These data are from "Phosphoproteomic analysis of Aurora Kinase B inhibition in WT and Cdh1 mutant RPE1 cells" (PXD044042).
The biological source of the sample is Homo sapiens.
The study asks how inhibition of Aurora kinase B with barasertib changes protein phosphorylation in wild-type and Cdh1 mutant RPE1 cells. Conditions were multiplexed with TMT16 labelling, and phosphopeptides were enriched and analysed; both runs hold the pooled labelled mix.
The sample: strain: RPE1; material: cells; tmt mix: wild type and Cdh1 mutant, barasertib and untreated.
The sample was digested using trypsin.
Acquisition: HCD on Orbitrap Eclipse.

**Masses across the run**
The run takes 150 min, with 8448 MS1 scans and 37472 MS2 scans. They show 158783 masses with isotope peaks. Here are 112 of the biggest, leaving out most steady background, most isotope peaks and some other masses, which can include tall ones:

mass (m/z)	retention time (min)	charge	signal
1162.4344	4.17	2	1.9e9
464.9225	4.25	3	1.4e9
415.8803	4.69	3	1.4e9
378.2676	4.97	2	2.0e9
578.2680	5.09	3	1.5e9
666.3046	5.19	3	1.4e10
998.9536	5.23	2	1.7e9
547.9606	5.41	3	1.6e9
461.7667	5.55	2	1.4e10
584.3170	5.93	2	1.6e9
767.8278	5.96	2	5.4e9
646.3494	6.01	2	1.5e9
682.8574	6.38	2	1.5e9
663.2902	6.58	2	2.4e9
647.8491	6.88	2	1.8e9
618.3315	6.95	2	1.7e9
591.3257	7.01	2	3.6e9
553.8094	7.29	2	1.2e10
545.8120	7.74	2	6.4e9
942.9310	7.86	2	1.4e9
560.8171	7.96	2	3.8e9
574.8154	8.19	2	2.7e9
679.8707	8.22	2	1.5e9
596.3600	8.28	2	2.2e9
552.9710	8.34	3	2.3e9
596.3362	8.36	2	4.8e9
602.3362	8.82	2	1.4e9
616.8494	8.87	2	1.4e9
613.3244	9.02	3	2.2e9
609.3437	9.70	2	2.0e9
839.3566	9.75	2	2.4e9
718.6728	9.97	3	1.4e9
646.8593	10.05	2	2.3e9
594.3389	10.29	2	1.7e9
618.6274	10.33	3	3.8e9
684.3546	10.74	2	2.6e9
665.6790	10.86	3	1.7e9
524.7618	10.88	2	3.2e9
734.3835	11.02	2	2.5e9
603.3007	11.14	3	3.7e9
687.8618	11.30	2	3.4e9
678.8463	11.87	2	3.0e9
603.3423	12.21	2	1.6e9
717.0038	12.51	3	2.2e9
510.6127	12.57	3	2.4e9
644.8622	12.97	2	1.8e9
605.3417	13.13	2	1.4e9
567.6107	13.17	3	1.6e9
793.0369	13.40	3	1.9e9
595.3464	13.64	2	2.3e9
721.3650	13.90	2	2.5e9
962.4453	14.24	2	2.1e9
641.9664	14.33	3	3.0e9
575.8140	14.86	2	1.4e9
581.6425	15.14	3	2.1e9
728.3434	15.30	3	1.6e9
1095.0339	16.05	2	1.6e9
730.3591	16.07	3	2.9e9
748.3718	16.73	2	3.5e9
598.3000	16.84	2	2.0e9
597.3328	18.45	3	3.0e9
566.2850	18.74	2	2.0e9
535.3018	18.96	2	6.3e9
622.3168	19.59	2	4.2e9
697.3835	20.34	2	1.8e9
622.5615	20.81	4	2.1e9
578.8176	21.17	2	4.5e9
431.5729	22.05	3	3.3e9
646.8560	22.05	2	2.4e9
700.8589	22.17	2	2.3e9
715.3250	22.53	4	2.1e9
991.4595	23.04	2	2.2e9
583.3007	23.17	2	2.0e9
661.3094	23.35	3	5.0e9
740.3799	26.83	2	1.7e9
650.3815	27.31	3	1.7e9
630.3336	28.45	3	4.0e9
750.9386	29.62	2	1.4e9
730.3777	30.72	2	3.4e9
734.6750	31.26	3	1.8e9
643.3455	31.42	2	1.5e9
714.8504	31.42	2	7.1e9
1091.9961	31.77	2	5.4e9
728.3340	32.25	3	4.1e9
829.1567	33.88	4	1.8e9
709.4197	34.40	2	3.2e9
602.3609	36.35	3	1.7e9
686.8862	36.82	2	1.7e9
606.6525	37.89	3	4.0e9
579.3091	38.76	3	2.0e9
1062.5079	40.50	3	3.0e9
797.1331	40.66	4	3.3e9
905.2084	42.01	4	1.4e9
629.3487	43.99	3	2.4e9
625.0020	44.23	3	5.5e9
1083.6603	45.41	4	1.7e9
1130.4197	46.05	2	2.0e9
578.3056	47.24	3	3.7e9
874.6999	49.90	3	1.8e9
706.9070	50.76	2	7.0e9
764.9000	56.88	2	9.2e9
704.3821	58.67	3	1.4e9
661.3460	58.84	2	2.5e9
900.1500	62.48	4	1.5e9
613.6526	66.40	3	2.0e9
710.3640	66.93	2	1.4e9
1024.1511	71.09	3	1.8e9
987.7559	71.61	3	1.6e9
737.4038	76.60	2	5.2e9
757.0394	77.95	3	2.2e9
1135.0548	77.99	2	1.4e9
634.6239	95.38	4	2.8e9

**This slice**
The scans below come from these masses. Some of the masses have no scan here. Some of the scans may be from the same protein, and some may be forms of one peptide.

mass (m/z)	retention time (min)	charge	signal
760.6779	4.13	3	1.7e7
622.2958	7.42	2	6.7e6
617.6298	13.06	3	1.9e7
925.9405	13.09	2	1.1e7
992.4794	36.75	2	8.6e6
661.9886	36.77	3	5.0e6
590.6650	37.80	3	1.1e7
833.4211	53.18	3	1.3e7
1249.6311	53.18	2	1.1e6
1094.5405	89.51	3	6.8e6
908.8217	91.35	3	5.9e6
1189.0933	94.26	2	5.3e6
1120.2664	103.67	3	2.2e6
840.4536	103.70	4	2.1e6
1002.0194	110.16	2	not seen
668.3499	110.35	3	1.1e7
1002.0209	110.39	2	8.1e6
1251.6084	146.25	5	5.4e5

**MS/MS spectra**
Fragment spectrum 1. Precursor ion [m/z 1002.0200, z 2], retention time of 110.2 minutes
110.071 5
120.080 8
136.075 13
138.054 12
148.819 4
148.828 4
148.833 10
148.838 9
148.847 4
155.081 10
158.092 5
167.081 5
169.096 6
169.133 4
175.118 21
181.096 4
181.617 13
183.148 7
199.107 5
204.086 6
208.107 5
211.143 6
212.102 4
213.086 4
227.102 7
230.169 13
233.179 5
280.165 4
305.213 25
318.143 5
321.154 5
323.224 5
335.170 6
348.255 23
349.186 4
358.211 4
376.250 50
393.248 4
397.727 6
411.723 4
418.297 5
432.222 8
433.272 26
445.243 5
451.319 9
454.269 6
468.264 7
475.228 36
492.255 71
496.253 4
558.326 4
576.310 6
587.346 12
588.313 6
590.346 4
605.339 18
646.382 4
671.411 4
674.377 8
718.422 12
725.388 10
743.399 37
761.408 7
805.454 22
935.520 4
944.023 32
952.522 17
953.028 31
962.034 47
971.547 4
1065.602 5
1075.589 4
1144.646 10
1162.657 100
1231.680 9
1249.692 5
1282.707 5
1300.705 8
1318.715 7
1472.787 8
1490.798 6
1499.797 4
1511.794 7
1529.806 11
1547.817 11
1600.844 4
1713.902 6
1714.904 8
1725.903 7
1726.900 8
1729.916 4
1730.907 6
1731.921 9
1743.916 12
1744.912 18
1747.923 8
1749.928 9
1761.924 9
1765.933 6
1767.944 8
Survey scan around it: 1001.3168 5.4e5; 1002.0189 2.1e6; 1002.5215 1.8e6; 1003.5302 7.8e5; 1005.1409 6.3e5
Putative peptide: [TMTpro]-AGPGSS[Phospho]PLFSLLPGYR
Probability: 95%
Other contenders: none
Peak labels:
mz,ion
175.118,y(1)
492.255,y(4)
605.339,y(5)
718.422,y(6)
805.454,y(7)
952.522,y(8)
1065.602,y(9)
1162.657,y(10)
376.250,b(1)
433.272,b(2)
587.346,b(4)
674.377,b(5)
158.092,y(1)-NH3
321.154,y(2)-NH3
475.228,y(4)-NH3
588.313,y(5)-NH3
1144.646,y(10)-H2O
1231.680,y(11)-H3PO4
1318.715,y(12)-H3PO4
1472.787,y(14)-H3PO4
1529.806,y(15)-H3PO4
743.399,b(6)-H3PO4
348.255,a(1)
646.382,a(5)
953.028,precursor-H3PO4++
155.081,int(GP)
183.148,int(PL-CO)
211.143,int(PL)
212.102,int(GPG)
318.143,int(PGY)
358.211,int(PLF)
445.243,int(PLFS)
558.326,int(PLFSL)
671.411,int(PLFSLL)
120.080,imm F
136.075,imm Y
305.213,cleaved tag

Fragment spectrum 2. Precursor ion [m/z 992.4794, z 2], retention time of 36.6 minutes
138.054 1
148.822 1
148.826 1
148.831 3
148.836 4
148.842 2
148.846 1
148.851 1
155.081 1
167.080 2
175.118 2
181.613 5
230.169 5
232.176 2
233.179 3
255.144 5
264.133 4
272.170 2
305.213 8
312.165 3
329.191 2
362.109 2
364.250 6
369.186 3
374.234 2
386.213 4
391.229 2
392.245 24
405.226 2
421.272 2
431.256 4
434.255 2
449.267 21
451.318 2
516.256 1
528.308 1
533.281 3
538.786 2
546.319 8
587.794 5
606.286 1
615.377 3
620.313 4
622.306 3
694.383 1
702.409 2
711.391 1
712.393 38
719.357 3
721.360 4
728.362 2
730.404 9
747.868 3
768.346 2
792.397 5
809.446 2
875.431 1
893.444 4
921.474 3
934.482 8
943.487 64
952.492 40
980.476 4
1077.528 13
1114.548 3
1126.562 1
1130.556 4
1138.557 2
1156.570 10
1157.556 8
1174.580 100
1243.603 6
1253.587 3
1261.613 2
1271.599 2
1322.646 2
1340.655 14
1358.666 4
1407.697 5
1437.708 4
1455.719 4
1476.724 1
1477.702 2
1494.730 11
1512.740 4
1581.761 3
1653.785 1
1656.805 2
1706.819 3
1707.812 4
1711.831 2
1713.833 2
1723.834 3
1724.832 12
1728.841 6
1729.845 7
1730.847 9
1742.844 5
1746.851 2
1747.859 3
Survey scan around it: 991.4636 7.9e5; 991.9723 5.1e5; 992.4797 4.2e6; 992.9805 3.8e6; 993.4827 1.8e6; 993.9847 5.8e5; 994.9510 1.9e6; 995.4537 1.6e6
Putative peptide: [TMTpro]-SGPPS[Phospho]PPSTATSFGGPR
Probability: 99%
Other contenders: none
Peak labels:
mz,ion
175.118,y(1)
272.170,y(2)
329.191,y(3)
386.213,y(4)
533.281,y(5)
620.313,y(6)
721.360,y(7)
792.397,y(8)
893.444,y(9)
980.476,y(10)
1077.528,y(11)
1174.580,y(12)
587.794,y(12)++
768.346,y(15)++
392.245,b(1)
449.267,b(2)
546.319,b(3)
255.144,y(2)-NH3
312.165,y(3)-NH3
369.186,y(4)-NH3
516.256,y(5)-NH3
875.431,y(9)-H2O
1156.570,y(12)-H2O
1157.556,y(12)-NH3
1243.603,y(13)-H3PO4
622.306,y(13)-H3PO4++
1340.655,y(14)-H3PO4
1437.708,y(15)-H3PO4
719.357,y(15)-H3PO4++
1494.730,y(16)-H3PO4
747.868,y(16)-H3PO4++
431.256,b(2)-H2O
528.308,b(3)-H2O
712.393,b(5)-H3PO4
809.446,b(6)-H3PO4
364.250,a(1)
421.272,a(2)
943.487,precursor-H3PO4++
155.081,int(GP)
362.109,int(PPS[Phospho])
305.213,cleaved tag

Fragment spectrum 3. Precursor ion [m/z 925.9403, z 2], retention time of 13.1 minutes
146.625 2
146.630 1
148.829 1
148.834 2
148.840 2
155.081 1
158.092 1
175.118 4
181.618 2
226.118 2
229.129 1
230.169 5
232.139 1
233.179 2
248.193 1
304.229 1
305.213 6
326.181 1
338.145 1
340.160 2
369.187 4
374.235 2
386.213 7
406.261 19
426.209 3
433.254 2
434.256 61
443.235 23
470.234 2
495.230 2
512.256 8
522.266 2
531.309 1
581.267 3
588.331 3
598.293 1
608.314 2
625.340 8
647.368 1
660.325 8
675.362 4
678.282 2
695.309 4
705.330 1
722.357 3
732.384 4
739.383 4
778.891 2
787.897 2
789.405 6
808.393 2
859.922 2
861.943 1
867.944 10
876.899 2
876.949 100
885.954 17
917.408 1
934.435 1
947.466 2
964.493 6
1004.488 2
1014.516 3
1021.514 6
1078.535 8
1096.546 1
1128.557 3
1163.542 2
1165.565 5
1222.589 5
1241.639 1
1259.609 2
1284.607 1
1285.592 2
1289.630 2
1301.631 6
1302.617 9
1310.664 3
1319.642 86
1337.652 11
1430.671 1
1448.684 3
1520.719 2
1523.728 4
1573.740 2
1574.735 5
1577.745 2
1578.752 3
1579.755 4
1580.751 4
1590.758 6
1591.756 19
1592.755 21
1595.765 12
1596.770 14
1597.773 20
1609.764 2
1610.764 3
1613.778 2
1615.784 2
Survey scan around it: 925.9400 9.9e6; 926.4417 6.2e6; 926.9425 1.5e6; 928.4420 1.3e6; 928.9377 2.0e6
Putative peptide: [TMTpro]-EPGSGGPQNLS[Phospho]GPGGR
Probability: 99%
Other contenders: none
Peak labels:
mz,ion
175.118,y(1)
232.139,y(2)
386.213,y(4)
443.235,y(5)
434.256,b(1)
531.309,b(2)
588.331,b(3)
675.362,b(4)
732.384,b(5)
789.405,b(6)
1014.516,b(8)
1128.557,b(9)
1241.639,b(10)
158.092,y(1)-NH3
369.187,y(4)-NH3
426.209,y(5)-NH3
512.256,y(6)-H3PO4
625.340,y(7)-H3PO4
739.383,y(8)-H3PO4
964.493,y(10)-H3PO4
1021.514,y(11)-H3PO4
1078.535,y(12)-H3PO4
1165.565,y(13)-H3PO4
1222.589,y(14)-H3PO4
1319.642,y(15)-H3PO4
660.325,y(15)-H3PO4++
1310.664,b(11)-H3PO4
406.261,a(1)
647.368,a(4)
876.949,precursor-H3PO4++
155.081,int(PG)
226.118,int(PQ)
340.160,int(PQN)
305.213,cleaved tag

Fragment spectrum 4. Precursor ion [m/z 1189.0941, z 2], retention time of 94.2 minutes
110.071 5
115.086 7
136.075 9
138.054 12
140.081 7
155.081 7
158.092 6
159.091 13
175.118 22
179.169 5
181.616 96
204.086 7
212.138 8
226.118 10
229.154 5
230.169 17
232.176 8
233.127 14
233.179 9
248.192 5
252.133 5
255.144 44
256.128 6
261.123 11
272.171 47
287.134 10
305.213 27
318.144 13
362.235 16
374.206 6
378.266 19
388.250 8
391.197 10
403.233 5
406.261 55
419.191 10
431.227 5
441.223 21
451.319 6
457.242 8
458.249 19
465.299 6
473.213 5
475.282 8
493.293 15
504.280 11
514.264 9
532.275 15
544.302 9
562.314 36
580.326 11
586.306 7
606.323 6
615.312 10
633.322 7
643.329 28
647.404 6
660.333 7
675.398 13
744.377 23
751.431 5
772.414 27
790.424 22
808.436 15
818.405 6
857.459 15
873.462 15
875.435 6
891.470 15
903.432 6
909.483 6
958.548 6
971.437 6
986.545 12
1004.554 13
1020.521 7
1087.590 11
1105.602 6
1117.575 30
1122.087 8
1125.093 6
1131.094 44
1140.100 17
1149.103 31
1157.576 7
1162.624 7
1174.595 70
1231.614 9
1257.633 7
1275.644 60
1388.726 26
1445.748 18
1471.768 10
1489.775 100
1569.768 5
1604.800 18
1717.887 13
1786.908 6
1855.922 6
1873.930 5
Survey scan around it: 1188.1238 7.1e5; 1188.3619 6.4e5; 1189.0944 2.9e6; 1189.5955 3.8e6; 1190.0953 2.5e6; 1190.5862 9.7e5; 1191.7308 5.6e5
Putative peptide: [TMTpro]-TSS[Phospho]LDTITGPYLTGQWPR
Probability: 95%
Other contenders: none
Peak labels:
mz,ion
175.118,y(1)
272.171,y(2)
458.249,y(3)
586.306,y(4)
643.329,y(5)
744.377,y(6)
857.459,y(7)
1020.521,y(8)
1117.575,y(9)
1174.595,y(10)
1275.644,y(11)
1388.726,y(12)
1489.775,y(13)
1604.800,y(14)
1717.887,y(15)
406.261,b(1)
493.293,b(2)
158.092,y(1)-NH3
255.144,y(2)-NH3
441.223,y(3)-NH3
1157.576,y(10)-NH3
1257.633,y(11)-H2O
1471.768,y(13)-H2O
1786.908,y(16)-H3PO4
1873.930,y(17)-H3PO4
475.282,b(2)-H2O
562.314,b(3)-H3PO4
675.398,b(4)-H3PO4
790.424,b(5)-H3PO4
891.470,b(6)-H3PO4
971.437,b(6)-H2O
1004.554,b(7)-H3PO4
1105.602,b(8)-H3PO4
1162.624,b(9)-H3PO4
378.266,a(1)
465.299,a(2)
1140.100,precursor-H3PO4++
155.081,int(GP)
233.127,int(PY-CO)
256.128,int(TGP)
261.123,int(PY)
287.134,int(TGQ)
318.144,int(GPY)
374.206,int(PYL)
419.191,int(TGPY)
431.227,int(GPYL)
473.213,int(TGQW)
532.275,int(PYLTG)
660.333,int(PYLTGQ)
136.075,imm Y
159.091,imm W
305.213,cleaved tag

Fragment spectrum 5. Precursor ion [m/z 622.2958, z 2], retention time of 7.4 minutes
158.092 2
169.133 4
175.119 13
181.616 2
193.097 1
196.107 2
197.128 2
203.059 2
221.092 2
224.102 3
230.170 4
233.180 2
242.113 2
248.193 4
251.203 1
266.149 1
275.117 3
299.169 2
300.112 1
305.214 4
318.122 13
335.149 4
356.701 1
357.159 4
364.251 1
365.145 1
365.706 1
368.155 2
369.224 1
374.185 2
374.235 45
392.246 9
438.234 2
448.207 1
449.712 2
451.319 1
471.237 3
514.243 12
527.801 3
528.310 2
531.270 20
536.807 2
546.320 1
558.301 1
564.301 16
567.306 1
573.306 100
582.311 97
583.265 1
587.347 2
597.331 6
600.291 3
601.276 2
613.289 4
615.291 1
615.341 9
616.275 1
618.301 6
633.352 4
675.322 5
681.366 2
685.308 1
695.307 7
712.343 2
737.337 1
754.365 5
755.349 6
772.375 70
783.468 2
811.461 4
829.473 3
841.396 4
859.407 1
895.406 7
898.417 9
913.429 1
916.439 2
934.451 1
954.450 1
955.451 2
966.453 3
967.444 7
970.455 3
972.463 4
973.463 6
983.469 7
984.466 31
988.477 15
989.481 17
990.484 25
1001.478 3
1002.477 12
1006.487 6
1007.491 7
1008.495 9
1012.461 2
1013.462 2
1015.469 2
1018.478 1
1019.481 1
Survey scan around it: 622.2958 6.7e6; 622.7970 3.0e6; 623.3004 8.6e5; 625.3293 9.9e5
Putative peptide: [TMTpro]-S[Phospho]PGSPVC[Carbamidomethyl]R
Probability: 99%
Other contenders: none
Peak labels:
mz,ion
175.119,y(1)
335.149,y(2)
531.270,y(4)
618.301,y(5)
675.322,y(6)
772.375,y(7)
158.092,y(1)-NH3
318.122,y(2)-NH3
514.243,y(4)-NH3
600.291,y(5)-H2O
601.276,y(5)-NH3
754.365,y(7)-H2O
755.349,y(7)-NH3
528.310,b(3)-H3PO4
615.341,b(4)-H3PO4
695.307,b(4)-H2O
811.461,b(6)-H3PO4
573.306,precursor-H3PO4++
613.289,precursor-H2O++
224.102,int(PGS-H2O)
242.113,int(PGS)
357.159,int(PVC[Carbamidomethyl])
438.234,int(PGSPV)
305.214,cleaved tag

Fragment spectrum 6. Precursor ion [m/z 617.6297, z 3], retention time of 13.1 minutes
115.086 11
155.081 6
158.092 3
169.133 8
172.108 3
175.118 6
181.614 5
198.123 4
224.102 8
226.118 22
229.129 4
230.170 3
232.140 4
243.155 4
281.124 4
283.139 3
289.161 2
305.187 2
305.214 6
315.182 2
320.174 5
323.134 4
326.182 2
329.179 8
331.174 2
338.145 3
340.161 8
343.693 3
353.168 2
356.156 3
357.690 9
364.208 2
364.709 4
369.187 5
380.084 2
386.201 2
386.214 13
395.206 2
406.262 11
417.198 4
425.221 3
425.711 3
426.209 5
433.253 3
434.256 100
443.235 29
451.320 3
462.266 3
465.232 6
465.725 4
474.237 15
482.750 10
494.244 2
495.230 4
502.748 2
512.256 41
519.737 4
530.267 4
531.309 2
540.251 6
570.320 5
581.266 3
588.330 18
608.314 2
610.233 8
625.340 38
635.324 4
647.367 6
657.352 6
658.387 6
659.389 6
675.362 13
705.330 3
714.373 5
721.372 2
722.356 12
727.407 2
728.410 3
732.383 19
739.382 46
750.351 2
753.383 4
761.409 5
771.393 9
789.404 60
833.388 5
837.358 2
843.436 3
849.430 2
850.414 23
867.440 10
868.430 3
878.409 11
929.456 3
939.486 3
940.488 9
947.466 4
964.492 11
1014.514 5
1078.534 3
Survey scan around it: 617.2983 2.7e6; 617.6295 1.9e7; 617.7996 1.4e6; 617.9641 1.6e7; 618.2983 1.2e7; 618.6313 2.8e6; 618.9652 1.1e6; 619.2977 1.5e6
Same neutral mass as scan 3, at another charge and at about the same time. Recurring here: that scan's b(4), b(5), b(6), b(8), y(1), y(2), y(4) and y(5).
Putative peptide: [TMTpro]-EPGSGGPQNLS[Phospho]GPGGR
Probability: 99%
Other contenders: none
Peak labels:
mz,ion
175.118,y(1)
232.140,y(2)
289.161,y(3)
386.214,y(4)
443.235,y(5)
610.233,y(6)
837.358,y(8)
434.256,b(1)
531.309,b(2)
588.330,b(3)
675.362,b(4)
732.383,b(5)
789.404,b(6)
1014.514,b(8)
158.092,y(1)-NH3
369.187,y(4)-NH3
426.209,y(5)-NH3
512.256,y(6)-H3PO4
625.340,y(7)-H3PO4
739.382,y(8)-H3PO4
867.440,y(9)-H3PO4
964.492,y(10)-H3PO4
482.750,y(10)-H3PO4++
1078.534,y(12)-H3PO4
570.320,b(3)-H2O
657.352,b(4)-H2O
714.373,b(5)-H2O
771.393,b(6)-H2O
406.262,a(1)
647.367,a(4)
761.409,a(6)
155.081,int(PG)
198.123,int(PQ-CO)
226.118,int(PQ)
283.139,int(GPQ)
340.161,int(PQN)
356.156,int(PGSGG)
305.214,cleaved tag

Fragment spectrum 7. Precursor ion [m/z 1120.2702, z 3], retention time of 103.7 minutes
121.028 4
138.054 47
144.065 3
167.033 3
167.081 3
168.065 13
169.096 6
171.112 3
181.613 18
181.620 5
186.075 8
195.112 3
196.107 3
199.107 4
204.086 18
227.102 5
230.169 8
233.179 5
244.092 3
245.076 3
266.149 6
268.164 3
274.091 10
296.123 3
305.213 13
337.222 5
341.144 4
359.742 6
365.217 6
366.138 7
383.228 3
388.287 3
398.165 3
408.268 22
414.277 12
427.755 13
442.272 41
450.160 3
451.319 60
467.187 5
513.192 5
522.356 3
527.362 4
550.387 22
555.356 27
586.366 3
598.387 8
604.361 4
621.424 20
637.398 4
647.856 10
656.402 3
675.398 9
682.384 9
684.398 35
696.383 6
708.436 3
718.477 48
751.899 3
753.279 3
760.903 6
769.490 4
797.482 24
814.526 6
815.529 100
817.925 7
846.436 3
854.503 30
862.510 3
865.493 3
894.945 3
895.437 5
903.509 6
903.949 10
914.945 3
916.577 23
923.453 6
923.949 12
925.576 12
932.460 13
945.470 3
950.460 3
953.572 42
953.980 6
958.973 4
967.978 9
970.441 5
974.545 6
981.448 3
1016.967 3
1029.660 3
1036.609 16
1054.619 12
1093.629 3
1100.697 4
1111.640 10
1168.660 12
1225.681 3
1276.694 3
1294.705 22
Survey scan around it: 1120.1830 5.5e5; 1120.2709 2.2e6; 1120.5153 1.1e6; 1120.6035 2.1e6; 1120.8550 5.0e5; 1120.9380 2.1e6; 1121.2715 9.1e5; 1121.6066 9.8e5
Putative peptide: [TMTpro]-HIELGVTGGGS[Phospho]PENGDGALLAITPPAVK[TMTpro]
Probability: 99%
Other contenders: none
Peak labels:
mz,ion
451.319,y(1)
550.387,y(2)
621.424,y(3)
718.477,y(4)
359.742,y(4)++
815.529,y(5)
408.268,y(5)++
916.577,y(6)
1029.660,y(7)
1100.697,y(8)
442.272,b(1)
555.356,b(2)
684.398,b(3)
797.482,b(4)
854.503,b(5)
427.755,b(5)++
953.572,b(6)
1054.619,b(7)
1111.640,b(8)
1168.660,b(9)
1225.681,b(10)
981.448,b(17)++
1016.967,b(18)++
598.387,y(9)-H2O++
1036.609,b(7)-H2O
1093.629,b(8)-H2O
1294.705,b(11)-H3PO4
647.856,b(11)-H3PO4++
696.383,b(12)-H3PO4++
760.903,b(13)-H3PO4++
817.925,b(14)-H3PO4++
846.436,b(15)-H3PO4++
903.949,b(16)-H3PO4++
932.460,b(17)-H3PO4++
967.978,b(18)-H3PO4++
414.277,a(1)
527.362,a(2)
656.402,a(3)
769.490,a(4)
925.576,a(6)
169.096,int(PA)
171.112,int(LG)
195.112,int(PP)
199.107,int(TP)
227.102,int(PE)
244.092,int(EN)
266.149,int(PPA)
268.164,int(PAV)
341.144,int(PEN)
365.217,int(PPAV)
383.228,int(AITP)
398.165,int(PENG)
513.192,int(PENGD)
305.213,cleaved tag

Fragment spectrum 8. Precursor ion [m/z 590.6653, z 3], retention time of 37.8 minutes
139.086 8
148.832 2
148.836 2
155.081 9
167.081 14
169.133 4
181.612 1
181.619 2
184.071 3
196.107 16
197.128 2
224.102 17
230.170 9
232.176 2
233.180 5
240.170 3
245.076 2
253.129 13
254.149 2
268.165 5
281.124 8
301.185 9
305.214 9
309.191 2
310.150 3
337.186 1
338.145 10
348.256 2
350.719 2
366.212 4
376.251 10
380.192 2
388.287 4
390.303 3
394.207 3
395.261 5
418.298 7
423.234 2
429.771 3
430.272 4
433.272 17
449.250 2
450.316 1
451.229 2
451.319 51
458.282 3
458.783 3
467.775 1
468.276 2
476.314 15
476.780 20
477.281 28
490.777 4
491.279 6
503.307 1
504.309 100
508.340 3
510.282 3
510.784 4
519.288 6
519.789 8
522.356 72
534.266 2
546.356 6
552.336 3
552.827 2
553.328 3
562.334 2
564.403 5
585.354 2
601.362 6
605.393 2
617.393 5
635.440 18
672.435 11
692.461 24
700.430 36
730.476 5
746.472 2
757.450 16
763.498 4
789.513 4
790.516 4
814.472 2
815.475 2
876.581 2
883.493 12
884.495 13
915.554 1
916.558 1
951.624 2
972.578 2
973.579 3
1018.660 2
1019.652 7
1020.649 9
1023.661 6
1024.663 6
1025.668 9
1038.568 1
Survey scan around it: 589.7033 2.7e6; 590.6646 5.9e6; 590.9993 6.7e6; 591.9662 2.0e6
Putative peptide: [TMTpro]-AGAPVGGS[Phospho]PGLAK[TMTpro]
Probability: 99%
Other contenders: none
Peak labels:
mz,ion
451.319,y(1)
522.356,y(2)
635.440,y(3)
692.461,y(4)
789.513,y(5)
395.261,y(5)++
376.251,b(1)
433.272,b(2)
504.309,b(3)
601.362,b(4)
700.430,b(5)
757.450,b(6)
814.472,b(7)
429.771,y(6)-H3PO4++
915.554,y(7)-H3PO4
458.282,y(7)-H3PO4++
972.578,y(8)-H3PO4
883.493,b(8)-H3PO4
348.256,a(1)
476.314,a(3)
672.435,a(5)
155.081,int(PG)
169.133,int(PV-CO)
197.128,int(PV)
254.149,int(PVG)
268.165,int(APV)
305.214,cleaved tag
884.495,b(8)-H3PO4 13C
916.558,y(7)-H3PO4 13C

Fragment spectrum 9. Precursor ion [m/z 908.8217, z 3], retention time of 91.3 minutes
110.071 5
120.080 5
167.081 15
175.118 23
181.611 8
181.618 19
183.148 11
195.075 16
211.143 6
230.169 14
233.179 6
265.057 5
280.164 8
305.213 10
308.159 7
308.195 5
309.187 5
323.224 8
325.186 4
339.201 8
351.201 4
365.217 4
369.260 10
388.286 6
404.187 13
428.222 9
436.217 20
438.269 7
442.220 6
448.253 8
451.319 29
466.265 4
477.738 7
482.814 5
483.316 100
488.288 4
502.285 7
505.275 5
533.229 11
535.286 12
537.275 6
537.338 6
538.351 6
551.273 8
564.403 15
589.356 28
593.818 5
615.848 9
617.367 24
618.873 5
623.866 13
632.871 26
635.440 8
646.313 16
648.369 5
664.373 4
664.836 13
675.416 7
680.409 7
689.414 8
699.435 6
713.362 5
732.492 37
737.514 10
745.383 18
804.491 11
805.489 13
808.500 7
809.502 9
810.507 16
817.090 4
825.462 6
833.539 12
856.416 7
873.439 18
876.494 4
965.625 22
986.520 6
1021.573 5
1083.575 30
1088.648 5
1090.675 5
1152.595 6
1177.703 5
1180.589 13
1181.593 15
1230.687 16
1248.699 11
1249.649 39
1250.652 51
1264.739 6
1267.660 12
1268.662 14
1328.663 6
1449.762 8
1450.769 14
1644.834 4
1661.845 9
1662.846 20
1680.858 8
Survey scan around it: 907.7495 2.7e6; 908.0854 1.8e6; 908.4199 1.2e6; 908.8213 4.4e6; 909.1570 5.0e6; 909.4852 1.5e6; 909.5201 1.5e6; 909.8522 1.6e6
Putative peptide: [TMTpro]-K[TMTpro]LDPDSIPS[Phospho]PIQVIENDR
Probability: 98%
Other contenders: none
Peak labels:
mz,ion
175.118,y(1)
404.187,y(3)
533.229,y(4)
646.313,y(5)
745.383,y(6)
873.439,y(7)
986.520,y(8)
1083.575,y(9)
737.514,b(1)
369.260,b(1)++
965.625,b(3)
483.316,b(3)++
1177.703,b(5)
589.356,b(5)++
1264.739,b(6)
632.871,b(6)++
689.414,b(7)++
856.416,y(7)-NH3
428.222,y(7)-H2O++
1152.595,y(10)-H3PO4
1249.649,y(11)-H3PO4
1449.762,y(13)-H3PO4
1661.845,y(15)-H3PO4
623.866,b(6)-H2O++
680.409,b(7)-H2O++
339.201,int(PIQ)
438.269,int(PIQV)
305.213,cleaved tag
1250.652,y(11)-H3PO4 13C
1450.769,y(13)-H3PO4 13C

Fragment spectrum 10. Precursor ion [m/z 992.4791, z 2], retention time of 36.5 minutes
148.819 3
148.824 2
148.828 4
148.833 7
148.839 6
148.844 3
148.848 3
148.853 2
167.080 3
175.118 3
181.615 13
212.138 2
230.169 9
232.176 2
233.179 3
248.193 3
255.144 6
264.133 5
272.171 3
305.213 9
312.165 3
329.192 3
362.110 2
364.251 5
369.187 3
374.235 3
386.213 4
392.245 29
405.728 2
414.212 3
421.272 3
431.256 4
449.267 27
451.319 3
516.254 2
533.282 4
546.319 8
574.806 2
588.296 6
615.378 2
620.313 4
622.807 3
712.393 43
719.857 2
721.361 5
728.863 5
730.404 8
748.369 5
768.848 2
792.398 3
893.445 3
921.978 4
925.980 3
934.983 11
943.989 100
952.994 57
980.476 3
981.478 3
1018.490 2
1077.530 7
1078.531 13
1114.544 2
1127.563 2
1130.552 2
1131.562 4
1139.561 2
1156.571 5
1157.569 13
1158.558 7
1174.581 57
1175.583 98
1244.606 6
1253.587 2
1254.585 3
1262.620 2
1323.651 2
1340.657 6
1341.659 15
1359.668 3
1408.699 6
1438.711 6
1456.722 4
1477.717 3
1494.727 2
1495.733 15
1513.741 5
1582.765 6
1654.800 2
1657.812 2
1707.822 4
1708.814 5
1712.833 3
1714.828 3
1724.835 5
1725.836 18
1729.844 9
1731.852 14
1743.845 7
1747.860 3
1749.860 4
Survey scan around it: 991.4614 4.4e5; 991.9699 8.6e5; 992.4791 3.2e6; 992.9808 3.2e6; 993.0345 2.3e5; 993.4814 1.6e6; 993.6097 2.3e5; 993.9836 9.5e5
The same precursor as scan 2 and at about the same time. Shared peaks include that scan's y(5), y(6), y(7), y(8), y(9), y(10), y(11) and y(12).
Putative peptide: [TMTpro]-SGPPS[Phospho]PPSTATSFGGPR
Probability: 99%
Other contenders: none
Peak labels:
mz,ion
175.118,y(1)
272.171,y(2)
329.192,y(3)
386.213,y(4)
533.282,y(5)
620.313,y(6)
721.361,y(7)
792.398,y(8)
893.445,y(9)
980.476,y(10)
1077.530,y(11)
1174.581,y(12)
392.245,b(1)
449.267,b(2)
546.319,b(3)
255.144,y(2)-NH3
312.165,y(3)-NH3
369.187,y(4)-NH3
516.254,y(5)-NH3
1156.571,y(12)-H2O
1340.657,y(14)-H3PO4
1494.727,y(16)-H3PO4
431.256,b(2)-H2O
712.393,b(5)-H3PO4
364.251,a(1)
421.272,a(2)
362.110,int(PPS[Phospho])
305.213,cleaved tag
981.478,y(10) 13C

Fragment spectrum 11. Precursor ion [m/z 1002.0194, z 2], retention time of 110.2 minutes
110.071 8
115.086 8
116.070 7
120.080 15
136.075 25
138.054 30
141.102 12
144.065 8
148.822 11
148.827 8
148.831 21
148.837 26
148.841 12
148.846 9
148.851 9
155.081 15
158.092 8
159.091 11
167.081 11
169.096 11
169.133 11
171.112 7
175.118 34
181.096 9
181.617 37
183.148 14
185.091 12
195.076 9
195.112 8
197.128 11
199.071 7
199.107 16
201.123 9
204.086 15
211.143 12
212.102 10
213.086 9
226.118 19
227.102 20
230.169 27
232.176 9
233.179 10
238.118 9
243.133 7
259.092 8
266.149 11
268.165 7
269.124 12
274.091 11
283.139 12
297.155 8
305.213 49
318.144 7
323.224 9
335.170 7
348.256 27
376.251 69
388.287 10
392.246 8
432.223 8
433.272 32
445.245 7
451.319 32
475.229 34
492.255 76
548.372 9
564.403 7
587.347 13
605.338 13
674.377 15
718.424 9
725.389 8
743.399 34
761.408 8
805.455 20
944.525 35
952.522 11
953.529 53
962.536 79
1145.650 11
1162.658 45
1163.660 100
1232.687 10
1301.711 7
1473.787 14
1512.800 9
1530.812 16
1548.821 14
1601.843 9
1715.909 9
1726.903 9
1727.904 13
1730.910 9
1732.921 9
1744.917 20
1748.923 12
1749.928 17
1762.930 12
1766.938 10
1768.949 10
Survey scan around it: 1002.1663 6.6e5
The same precursor as scan 1 and at about the same time. Shared peaks include scan 1's b(5), y(1), y(4), y(5), y(6), y(7), y(8) and y(10).
Putative peptide: [TMTpro]-AGPGSS[Phospho]PLFSLLPGYR
Probability: 98%
Other contenders: none
Peak labels:
mz,ion
175.118,y(1)
492.255,y(4)
605.338,y(5)
718.424,y(6)
805.455,y(7)
952.522,y(8)
1162.658,y(10)
376.251,b(1)
433.272,b(2)
587.347,b(4)
674.377,b(5)
158.092,y(1)-NH3
475.229,y(4)-NH3
743.399,b(6)-H3PO4
953.529,b(8)-H3PO4
348.256,a(1)
212.102,int(GPG)
268.165,int(LPG)
318.144,int(PGY)
445.245,int(PLFS)
120.080,imm F
136.075,imm Y
305.213,cleaved tag

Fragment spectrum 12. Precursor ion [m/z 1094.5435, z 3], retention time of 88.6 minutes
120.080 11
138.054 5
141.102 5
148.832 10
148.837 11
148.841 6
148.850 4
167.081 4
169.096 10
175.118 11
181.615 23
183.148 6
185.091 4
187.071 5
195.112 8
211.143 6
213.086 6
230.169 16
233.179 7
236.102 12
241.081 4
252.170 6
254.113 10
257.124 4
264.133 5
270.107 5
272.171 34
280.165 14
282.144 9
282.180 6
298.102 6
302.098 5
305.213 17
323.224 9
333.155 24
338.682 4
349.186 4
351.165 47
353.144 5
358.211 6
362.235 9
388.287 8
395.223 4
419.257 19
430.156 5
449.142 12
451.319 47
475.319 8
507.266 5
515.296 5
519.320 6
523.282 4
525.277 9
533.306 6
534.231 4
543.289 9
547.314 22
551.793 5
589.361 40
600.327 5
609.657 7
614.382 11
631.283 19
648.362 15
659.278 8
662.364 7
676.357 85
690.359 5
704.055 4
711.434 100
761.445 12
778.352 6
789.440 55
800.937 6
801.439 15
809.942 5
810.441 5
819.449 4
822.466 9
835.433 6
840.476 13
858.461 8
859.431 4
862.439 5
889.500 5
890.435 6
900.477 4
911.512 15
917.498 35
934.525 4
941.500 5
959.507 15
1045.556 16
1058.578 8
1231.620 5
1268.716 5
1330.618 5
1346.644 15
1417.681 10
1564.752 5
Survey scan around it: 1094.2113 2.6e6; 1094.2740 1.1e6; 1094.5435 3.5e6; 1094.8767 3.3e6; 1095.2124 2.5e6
Putative peptide: [TMTpro]-NQEIQQGEDAFPPS[Phospho]SPLFAEPYK[TMTpro] via the M+1 peak
Probability: 90%
Other contenders: none
Peak labels:
mz,ion
451.319,y(1)
614.382,y(2)
711.434,y(3)
840.476,y(4)
911.512,y(5)
1058.578,y(6)
1268.716,y(8)
419.257,b(1)
547.314,b(2)
676.357,b(3)
789.440,b(4)
917.498,b(5)
1045.556,b(6)
1231.620,b(8)
1346.644,b(9)
1417.681,b(10)
1564.752,b(11)
822.466,y(4)-H2O
809.942,y(12)-H3PO4++
900.477,b(5)-NH3
519.320,a(2)
648.362,a(3)
761.445,a(4)
889.500,a(5)
167.081,int(SP-H2O)
183.148,int(PL-CO)
185.091,int(SP)
187.071,int(GE)
195.112,int(PP)
211.143,int(PL)
257.124,int(QQ)
302.098,int(GED)
358.211,int(PLF)
430.156,int(QGED)
449.142,int(PPS[Phospho]S)
659.278,int(PPS[Phospho]SPL)
120.080,imm F
305.213,cleaved tag
810.441,y(12)-H3PO4++ 13C

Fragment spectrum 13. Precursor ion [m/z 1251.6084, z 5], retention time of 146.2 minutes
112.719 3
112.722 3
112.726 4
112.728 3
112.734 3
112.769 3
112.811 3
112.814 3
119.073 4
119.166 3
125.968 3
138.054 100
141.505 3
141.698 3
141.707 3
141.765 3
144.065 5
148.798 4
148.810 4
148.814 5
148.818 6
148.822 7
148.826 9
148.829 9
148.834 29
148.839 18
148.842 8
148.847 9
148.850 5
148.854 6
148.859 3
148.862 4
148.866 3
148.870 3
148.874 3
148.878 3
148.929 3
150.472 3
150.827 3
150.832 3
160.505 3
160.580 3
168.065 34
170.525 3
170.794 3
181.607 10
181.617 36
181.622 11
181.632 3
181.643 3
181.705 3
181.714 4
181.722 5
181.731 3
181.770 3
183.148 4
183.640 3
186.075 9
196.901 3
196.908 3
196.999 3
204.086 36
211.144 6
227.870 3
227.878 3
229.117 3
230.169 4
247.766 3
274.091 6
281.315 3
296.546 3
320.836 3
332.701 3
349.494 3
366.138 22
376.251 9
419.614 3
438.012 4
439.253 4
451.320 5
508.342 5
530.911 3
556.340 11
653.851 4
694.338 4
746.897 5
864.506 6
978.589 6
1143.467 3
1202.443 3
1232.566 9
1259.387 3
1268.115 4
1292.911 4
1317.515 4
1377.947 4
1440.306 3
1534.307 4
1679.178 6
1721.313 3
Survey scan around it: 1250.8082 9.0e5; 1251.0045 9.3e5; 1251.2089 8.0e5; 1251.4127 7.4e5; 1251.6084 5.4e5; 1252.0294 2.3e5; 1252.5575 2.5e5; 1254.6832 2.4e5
Putative peptide: unknown

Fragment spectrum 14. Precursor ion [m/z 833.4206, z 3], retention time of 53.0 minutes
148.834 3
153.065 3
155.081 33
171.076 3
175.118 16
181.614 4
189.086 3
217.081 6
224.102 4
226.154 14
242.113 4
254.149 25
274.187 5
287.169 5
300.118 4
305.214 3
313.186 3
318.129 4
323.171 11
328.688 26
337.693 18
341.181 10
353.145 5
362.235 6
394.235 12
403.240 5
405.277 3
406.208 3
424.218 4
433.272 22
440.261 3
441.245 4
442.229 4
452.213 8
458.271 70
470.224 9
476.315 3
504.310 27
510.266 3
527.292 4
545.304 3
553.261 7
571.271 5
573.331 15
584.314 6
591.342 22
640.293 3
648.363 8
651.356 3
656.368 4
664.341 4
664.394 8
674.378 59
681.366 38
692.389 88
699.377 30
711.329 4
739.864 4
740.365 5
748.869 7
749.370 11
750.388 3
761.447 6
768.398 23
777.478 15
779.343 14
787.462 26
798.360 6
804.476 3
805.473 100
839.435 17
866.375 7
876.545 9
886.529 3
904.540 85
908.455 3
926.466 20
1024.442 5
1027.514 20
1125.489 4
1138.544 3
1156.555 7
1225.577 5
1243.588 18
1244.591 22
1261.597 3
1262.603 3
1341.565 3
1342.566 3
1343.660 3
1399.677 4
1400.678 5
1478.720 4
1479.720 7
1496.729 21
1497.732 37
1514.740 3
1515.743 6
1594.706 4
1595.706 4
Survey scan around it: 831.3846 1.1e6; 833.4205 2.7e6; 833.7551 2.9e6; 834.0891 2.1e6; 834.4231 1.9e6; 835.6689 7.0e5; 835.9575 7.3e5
Putative peptide: [TMTpro]-GAASTLVPGVSETSASPGS[Phospho]PSVR
Probability: 98%
Other contenders: none
Peak labels:
mz,ion
175.118,y(1)
274.187,y(2)
458.271,y(4)
779.343,y(7)
866.375,y(8)
1024.442,y(10)
1125.489,y(11)
1341.565,y(13)
1594.706,y(16)
362.235,b(1)
433.272,b(2)
504.310,b(3)
591.342,b(4)
692.389,b(5)
805.473,b(6)
904.540,b(7)
440.261,y(4)-H2O
441.245,y(4)-NH3
527.292,y(5)-H3PO4
584.314,y(6)-H3PO4
681.366,y(7)-H3PO4
768.398,y(8)-H3PO4
839.435,y(9)-H3PO4
926.466,y(10)-H3PO4
1027.514,y(11)-H3PO4
1156.555,y(12)-H3PO4
1243.588,y(13)-H3PO4
1399.677,y(15)-H3PO4
1496.729,y(16)-H3PO4
748.869,y(16)-H3PO4++
573.331,b(4)-H2O
674.378,b(5)-H2O
787.462,b(6)-H2O
886.529,b(7)-H2O
405.277,a(2)
476.315,a(3)
664.394,a(5)
777.478,a(6)
876.545,a(7)
155.081,int(PG)
171.076,int(ST-H2O)
189.086,int(ST)
217.081,int(SE)
224.102,int(SPG-H2O)
242.113,int(SPG)
254.149,int(VPG)
300.118,int(SET-H2O)
318.129,int(SET)
341.181,int(PGVS)
470.224,int(PGVSE)
571.271,int(PGVSET)
305.214,cleaved tag
749.370,y(16)-H3PO4++ 13C
1244.591,y(13)-H3PO4 13C
1342.566,y(13) 13C
1400.678,y(15)-H3PO4 13C
1497.732,y(16)-H3PO4 13C
1595.706,y(16) 13C

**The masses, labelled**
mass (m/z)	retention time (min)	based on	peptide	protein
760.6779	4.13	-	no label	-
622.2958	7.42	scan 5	[TMTpro]-S[Phospho]PGSPVC[Carbamidomethyl]R	GLCCI1
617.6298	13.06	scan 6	[TMTpro]-EPGSGGPQNLS[Phospho]GPGGR	SMG9
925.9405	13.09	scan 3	[TMTpro]-EPGSGGPQNLS[Phospho]GPGGR	SMG9
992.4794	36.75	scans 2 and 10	[TMTpro]-SGPPS[Phospho]PPSTATSFGGPR	SRCAP
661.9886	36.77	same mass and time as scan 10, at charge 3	[TMTpro]-SGPPS[Phospho]PPSTATSFGGPR	SRCAP
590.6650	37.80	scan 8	[TMTpro]-AGAPVGGS[Phospho]PGLAK[TMTpro]	SRCAP
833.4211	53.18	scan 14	[TMTpro]-GAASTLVPGVSETSASPGS[Phospho]PSVR	SRCAP
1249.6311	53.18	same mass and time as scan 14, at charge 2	[TMTpro]-GAASTLVPGVSETSASPGS[Phospho]PSVR	SRCAP
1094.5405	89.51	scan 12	[TMTpro]-NQEIQQGEDAFPPS[Phospho]SPLFAEPYK[TMTpro] via the M+1 peak	AFF4
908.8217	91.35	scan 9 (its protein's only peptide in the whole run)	[TMTpro]-K[TMTpro]LDPDSIPS[Phospho]PIQVIENDR	SEC24D (rests on one peptide)
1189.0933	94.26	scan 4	[TMTpro]-TSS[Phospho]LDTITGPYLTGQWPR	GLCCI1
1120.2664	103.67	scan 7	[TMTpro]-HIELGVTGGGS[Phospho]PENGDGALLAITPPAVK[TMTpro]	SRCAP
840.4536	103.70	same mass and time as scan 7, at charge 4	[TMTpro]-HIELGVTGGGS[Phospho]PENGDGALLAITPPAVK[TMTpro]	SRCAP
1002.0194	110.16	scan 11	[TMTpro]-AGPGSS[Phospho]PLFSLLPGYR	SMG9
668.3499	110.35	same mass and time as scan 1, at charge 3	[TMTpro]-AGPGSS[Phospho]PLFSLLPGYR	SMG9
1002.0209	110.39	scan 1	[TMTpro]-AGPGSS[Phospho]PLFSLLPGYR	SMG9
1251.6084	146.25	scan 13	no label	-

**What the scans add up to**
- Scans 1, 3, 6 and 11: 2 peptides of Nonsense-mediated mRNA decay factor SMG9 (SMG9, Q9H0W8). These scans cover residues 22-37 and 446-461 of its 520 residues.
- Scans 2, 7, 8, 10 and 14: 4 peptides of Helicase SRCAP (SRCAP, Q6ZRS2). These scans cover residues 1855-1871, 2772-2794, 2830-2857 and 3141-3153 of its 3230 residues.
- Scans 4 and 5: 2 peptides of Glucocorticoid-induced transcript 1 protein (GLCCI1, Q86VQ1). These scans cover residues 145-152 and 170-187 of its 547 residues.